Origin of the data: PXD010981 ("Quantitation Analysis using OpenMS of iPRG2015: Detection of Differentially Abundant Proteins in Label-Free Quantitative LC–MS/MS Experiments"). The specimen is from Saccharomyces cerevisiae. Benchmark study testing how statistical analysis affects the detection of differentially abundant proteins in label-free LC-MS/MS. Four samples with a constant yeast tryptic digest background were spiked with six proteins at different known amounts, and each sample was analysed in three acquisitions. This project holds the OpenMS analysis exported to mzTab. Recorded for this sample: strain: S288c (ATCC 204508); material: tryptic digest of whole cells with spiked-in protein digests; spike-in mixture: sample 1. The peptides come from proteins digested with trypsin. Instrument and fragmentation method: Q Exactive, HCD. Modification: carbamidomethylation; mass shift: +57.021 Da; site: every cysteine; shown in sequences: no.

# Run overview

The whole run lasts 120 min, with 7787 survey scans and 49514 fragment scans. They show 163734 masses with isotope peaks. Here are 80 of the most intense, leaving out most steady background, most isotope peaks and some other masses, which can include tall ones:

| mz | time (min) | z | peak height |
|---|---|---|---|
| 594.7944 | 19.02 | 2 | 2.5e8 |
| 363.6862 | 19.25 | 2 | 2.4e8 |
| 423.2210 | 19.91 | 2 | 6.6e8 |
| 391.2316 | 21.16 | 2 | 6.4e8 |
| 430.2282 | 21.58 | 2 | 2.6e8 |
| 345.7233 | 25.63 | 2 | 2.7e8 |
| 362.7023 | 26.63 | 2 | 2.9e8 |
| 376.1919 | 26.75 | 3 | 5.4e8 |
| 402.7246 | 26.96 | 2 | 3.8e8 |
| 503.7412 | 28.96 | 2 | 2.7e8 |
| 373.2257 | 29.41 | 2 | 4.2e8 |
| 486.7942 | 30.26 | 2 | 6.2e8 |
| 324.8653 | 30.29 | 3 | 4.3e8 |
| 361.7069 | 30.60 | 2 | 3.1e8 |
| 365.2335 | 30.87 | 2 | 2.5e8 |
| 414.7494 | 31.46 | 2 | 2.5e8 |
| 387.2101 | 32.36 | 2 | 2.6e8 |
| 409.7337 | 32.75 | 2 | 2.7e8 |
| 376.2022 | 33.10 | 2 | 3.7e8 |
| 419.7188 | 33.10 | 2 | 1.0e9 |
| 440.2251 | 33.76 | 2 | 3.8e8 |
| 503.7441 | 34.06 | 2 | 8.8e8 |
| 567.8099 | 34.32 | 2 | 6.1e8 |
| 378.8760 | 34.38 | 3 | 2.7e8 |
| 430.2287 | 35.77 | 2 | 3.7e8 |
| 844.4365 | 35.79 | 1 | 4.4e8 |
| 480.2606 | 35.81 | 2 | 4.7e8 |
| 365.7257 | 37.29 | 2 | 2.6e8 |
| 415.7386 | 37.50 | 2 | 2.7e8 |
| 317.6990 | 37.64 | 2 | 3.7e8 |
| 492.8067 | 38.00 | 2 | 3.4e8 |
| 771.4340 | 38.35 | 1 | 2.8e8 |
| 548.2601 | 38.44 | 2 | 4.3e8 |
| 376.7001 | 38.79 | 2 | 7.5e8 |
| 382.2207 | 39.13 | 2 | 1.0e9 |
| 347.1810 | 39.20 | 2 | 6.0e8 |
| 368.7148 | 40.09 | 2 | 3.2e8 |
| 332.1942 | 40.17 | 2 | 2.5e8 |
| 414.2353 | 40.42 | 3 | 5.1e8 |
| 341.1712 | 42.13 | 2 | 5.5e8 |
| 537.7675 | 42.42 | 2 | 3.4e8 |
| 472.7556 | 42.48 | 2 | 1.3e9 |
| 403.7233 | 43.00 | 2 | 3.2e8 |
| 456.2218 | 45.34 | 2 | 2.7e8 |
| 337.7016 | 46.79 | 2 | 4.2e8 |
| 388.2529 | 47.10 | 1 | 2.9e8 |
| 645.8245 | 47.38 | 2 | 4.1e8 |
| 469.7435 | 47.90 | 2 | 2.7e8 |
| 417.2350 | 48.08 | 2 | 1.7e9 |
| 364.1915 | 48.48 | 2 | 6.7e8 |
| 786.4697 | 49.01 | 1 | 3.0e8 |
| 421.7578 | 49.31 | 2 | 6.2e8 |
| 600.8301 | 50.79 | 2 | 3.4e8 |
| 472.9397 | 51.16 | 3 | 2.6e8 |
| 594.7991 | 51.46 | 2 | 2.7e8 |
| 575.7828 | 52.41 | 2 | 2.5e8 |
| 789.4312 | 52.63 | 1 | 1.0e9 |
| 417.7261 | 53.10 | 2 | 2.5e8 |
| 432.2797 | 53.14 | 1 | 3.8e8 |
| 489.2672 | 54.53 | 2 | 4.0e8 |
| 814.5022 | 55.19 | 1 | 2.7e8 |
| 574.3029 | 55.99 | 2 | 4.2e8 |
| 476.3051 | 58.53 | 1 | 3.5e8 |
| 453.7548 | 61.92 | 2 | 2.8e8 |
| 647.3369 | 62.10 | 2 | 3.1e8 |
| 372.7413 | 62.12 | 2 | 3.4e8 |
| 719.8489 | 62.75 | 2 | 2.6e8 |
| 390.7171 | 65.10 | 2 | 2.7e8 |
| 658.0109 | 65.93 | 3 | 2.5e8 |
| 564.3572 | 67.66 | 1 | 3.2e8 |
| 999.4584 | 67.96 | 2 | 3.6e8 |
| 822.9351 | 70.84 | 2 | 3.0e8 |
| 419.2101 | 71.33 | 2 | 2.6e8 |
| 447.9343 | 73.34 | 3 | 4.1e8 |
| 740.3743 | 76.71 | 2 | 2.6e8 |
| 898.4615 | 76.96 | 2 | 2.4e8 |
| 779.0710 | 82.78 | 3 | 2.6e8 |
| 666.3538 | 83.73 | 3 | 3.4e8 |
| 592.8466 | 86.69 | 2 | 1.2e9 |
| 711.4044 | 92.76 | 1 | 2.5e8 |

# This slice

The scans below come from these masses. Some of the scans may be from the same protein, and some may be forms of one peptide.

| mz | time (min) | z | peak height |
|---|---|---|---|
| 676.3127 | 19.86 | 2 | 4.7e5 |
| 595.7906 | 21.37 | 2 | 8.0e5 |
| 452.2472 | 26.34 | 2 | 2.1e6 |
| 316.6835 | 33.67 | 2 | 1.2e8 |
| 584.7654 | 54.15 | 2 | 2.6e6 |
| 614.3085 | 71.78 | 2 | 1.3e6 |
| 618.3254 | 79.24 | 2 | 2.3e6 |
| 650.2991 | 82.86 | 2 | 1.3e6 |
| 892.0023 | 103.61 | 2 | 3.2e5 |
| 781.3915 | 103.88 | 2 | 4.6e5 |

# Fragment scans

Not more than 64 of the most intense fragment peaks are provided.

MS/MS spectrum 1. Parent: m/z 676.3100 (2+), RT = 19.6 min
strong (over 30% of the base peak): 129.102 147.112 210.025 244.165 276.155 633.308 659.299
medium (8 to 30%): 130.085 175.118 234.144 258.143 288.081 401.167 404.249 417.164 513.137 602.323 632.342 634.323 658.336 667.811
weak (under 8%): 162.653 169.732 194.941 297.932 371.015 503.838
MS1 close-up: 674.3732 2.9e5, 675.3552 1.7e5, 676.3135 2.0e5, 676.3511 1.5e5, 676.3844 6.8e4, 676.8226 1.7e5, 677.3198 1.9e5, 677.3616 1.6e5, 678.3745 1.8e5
Fragment matches: nothing assigned
Proposed sequence: no reliable match

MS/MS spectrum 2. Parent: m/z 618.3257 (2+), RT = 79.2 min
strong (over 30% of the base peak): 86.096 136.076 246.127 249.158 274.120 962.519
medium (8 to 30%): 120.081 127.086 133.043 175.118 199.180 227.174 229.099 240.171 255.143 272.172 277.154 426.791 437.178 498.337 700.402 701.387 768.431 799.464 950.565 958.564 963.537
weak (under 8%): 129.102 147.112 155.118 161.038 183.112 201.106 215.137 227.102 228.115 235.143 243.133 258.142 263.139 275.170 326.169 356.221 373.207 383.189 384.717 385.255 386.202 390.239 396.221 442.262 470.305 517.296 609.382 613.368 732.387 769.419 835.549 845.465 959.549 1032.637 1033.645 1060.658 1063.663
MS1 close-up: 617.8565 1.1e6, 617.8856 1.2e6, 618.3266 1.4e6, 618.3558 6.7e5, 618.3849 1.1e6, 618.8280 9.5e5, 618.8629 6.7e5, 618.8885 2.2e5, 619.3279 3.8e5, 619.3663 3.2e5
Fragment matches:
- 175.118: y1
- 272.172: y2
- 385.255: y3
- 498.337: y4
- 613.368: y5
- 700.402: y6
- 799.464: y7
- 962.519: y8
- 274.120: b2
- 437.178: b3
- 255.143: y2-NH3
- 133.043: a1
- 246.127: a2
- 199.180: internal IL-CO
- 227.174: internal IL
- 235.143: internal YV-CO
- 249.158: internal IY-CO
- 263.139: internal YV
- 277.154: internal IY
- 86.096: immonium L/I
- 136.076: immonium Y
Proposed sequence: CIYVSDILPR, almost certain, 99%
Source protein: Alpha-1,2-mannosyltransferase MNN2 (MNN2, P38069)

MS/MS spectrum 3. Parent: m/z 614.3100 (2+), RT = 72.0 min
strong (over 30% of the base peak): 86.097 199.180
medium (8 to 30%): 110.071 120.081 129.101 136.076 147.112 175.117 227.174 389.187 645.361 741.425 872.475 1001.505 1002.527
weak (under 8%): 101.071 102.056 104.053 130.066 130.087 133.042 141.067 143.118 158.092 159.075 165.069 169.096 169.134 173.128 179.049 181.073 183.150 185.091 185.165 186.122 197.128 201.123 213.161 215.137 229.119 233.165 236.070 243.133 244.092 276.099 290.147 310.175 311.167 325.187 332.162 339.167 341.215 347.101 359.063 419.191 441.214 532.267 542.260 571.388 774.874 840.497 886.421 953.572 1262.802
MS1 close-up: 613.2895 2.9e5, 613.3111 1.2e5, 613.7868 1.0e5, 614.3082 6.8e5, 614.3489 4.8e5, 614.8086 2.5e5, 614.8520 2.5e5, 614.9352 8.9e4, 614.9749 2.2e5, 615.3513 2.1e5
Fragment matches:
- 147.112: y1
- 310.175: y2
- 441.214: y3
- 542.260: y4
- 886.421: y7
- 227.174: b2
- 129.101: y1-H2O
- 130.087: y1-NH3
- 199.180: a2
- 197.128: internal LT-H2O
- 201.123: internal LD-CO
- 215.137: internal LT
- 229.119: internal LD
- 347.101: internal DAC
- 86.097: immonium L/I
- 104.053: immonium M
- 133.042: immonium C(cam)
- 136.076: immonium Y
Proposed sequence: LLDACLTMYK, almost certain, 99%
Source protein: Ubiquitin carboxyl-terminal hydrolase 3 (UBP3, Q01477)

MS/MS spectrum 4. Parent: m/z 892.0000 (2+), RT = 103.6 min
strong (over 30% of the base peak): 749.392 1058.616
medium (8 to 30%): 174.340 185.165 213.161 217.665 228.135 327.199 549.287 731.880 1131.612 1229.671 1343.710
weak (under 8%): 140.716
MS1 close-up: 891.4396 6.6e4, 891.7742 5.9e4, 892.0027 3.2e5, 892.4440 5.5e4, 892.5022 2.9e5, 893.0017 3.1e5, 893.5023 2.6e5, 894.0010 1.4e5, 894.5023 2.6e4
Fragment matches:
- 549.287: y5
- 749.392: y7
- 1058.616: y10
- 1229.671: y12
- 1343.710: y13
- 213.161: b2
- 327.199: b3
- 185.165: a2
- 228.135: internal LN
Proposed sequence: VLNLNGNPLVSIVESSK, highly likely, 90%
Source protein: Protein NUD1 (NUD1, P32336)

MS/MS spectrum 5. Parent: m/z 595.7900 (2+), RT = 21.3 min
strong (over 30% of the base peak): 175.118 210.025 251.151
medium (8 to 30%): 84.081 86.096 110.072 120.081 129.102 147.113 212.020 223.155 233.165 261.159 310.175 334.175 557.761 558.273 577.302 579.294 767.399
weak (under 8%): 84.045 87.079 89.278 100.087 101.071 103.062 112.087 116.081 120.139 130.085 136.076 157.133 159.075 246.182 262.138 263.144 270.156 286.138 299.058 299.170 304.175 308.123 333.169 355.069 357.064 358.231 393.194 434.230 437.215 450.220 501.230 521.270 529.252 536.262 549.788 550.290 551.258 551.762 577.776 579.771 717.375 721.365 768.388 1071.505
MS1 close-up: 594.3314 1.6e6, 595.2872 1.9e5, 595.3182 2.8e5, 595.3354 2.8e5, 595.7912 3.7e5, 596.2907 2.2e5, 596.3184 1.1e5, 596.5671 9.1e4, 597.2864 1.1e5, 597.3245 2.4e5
Fragment matches: nothing assigned
Proposed sequence: unidentified

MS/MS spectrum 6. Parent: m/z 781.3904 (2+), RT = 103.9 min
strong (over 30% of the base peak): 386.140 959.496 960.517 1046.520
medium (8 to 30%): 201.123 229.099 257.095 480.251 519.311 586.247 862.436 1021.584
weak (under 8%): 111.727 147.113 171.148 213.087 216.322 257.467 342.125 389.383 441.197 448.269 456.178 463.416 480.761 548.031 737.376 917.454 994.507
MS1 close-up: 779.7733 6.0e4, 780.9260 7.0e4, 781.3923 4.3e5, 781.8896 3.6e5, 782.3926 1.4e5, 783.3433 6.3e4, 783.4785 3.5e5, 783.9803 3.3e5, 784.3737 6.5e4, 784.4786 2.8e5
Fragment matches:
- 147.113: y1
- 448.269: y4
- 519.311: y5
- 862.436: y8
- 959.496: y9
- 480.251: y9(2+)
- 1046.520: y10
- 201.123: internal LS
- 213.087: internal PD
- 342.125: internal PDE
- 441.197: internal PDEV
Proposed sequence: CLELSPDEVASLTK, highly likely, 90%
Source protein: Alpha-1,2-mannosyltransferase MNN2 (MNN2, P38069)

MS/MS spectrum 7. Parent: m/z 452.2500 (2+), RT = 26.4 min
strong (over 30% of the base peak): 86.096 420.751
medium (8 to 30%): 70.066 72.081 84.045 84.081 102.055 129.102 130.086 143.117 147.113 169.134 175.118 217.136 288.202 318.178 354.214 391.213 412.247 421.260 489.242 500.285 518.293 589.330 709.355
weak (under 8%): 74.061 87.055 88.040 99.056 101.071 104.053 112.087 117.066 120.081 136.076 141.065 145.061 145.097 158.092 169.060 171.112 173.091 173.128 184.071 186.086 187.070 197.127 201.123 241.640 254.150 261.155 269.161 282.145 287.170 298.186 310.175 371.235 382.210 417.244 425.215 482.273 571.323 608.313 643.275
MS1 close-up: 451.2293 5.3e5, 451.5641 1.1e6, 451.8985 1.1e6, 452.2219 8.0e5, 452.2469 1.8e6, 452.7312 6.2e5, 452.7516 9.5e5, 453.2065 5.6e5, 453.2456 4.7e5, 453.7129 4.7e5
Fragment matches:
- 147.113: y1
- 261.155: y3
- 318.178: y4
- 417.244: y5
- 518.293: y6
- 589.330: y7
- 145.061: b2
- 129.102: y1-H2O
- 130.086: y1-NH3
- 500.285: y6-H2O
- 571.323: y7-H2O
- 184.071: b3-H2O
- 117.066: a2
- 72.081: immonium V
- 74.061: immonium T
- 84.081: immonium K-NH3
- 86.096: immonium L/I
Proposed sequence: GSGIATVGGGK, highly likely, 90%
Source protein: Alpha-1,2-mannosyltransferase MNN2 (MNN2, P38069)

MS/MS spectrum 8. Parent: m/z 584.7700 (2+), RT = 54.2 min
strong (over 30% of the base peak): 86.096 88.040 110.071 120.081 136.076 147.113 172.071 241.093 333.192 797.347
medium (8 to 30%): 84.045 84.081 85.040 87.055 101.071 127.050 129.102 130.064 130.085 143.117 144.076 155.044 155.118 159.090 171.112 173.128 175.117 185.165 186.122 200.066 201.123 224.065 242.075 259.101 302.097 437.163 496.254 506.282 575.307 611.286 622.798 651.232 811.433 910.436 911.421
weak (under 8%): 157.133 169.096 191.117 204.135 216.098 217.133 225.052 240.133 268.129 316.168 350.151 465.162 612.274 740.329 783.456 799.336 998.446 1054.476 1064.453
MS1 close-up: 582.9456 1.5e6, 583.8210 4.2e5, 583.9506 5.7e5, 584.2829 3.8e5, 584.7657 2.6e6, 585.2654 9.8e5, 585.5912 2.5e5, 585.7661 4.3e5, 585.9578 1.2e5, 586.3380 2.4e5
Fragment matches:
- 147.113: y1
- 333.192: y2
- 496.254: y3
- 611.286: y4
- 740.329: y5
- 797.347: y6
- 910.436: y7
- 1054.476: y9
- 172.071: b2
- 259.101: b3
- 129.102: y1-H2O
- 130.085: y1-NH3
- 316.168: y2-NH3
- 155.044: b2-NH3
- 241.093: b3-H2O
- 242.075: b3-NH3
- 87.055: a1
- 144.076: a2
- 143.117: internal IG-CO
- 171.112: internal IG
- 173.128: internal SI-CO
- 201.123: internal SI
- 302.097: internal GED
- 350.151: internal YW
- 465.162: internal GEDY
- 84.045: immonium E-H2O
- 84.081: immonium K-NH3
- 86.096: immonium L/I
- 88.040: immonium D
- 136.076: immonium Y
- 159.090: immonium W
Proposed sequence: NGSIGEDYWK, highly likely, 90%
Source protein: Translocation protein SEC66 (SEC66, P33754)

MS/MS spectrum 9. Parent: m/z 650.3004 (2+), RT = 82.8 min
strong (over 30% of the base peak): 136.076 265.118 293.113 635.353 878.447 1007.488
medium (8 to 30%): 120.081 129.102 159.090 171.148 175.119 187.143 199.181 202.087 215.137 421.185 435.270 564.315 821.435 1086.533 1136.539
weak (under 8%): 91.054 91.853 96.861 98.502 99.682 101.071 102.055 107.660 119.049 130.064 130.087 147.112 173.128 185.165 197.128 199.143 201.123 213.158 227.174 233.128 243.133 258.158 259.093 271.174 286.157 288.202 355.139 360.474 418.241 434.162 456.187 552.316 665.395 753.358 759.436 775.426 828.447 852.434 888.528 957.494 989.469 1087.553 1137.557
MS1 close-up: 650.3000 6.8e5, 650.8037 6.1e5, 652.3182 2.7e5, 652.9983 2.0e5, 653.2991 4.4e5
Fragment matches:
- 175.119: y1
- 288.202: y2
- 435.270: y3
- 564.315: y4
- 635.353: y5
- 821.435: y6
- 878.447: y7
- 1007.488: y8
- 1136.539: y9
- 293.113: b2
- 271.174: y2-NH3
- 418.241: y3-NH3
- 989.469: y8-H2O
- 265.118: a2
- 259.093: internal EE
- 102.055: immonium E
- 120.081: immonium F
- 136.076: immonium Y
- 159.090: immonium W
Proposed sequence: YEEGWAEFIR, almost certain, 99%
Source protein: Pre-rRNA-processing protein ESF2 (ESF2, P53743)

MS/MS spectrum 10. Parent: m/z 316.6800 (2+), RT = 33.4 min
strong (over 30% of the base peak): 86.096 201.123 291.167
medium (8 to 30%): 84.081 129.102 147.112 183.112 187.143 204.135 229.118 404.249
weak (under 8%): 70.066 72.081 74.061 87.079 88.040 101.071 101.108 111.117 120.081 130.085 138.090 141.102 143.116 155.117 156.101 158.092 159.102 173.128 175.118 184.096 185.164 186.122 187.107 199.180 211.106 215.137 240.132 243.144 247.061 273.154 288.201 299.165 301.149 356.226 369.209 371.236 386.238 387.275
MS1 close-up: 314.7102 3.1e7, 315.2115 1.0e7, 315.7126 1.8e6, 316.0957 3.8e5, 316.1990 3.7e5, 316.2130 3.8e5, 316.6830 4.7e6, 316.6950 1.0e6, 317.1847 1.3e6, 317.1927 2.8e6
Fragment matches: nothing assigned
Proposed sequence: none found

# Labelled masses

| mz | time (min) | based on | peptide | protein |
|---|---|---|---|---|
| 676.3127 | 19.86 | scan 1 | unassigned | - |
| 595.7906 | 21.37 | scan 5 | unassigned | - |
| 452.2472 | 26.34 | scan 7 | GSGIATVGGGK | MNN2 |
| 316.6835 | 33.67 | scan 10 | unassigned | - |
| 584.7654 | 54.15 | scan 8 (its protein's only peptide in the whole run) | NGSIGEDYWK | SEC66 (rests on one peptide) |
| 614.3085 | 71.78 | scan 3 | LLDACLTMYK | UBP3 |
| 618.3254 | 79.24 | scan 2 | CIYVSDILPR | MNN2 |
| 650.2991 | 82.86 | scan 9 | YEEGWAEFIR | ESF2 |
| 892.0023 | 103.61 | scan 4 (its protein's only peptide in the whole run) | VLNLNGNPLVSIVESSK | NUD1 (rests on one peptide) |
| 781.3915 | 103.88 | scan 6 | CLELSPDEVASLTK | MNN2 |

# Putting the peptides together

- Scans 2, 6 and 7: 3 peptides of Alpha-1,2-mannosyltransferase MNN2 (MNN2, P38069). These scans cover residues 136-149, 170-180 and 227-236 of its 597 residues.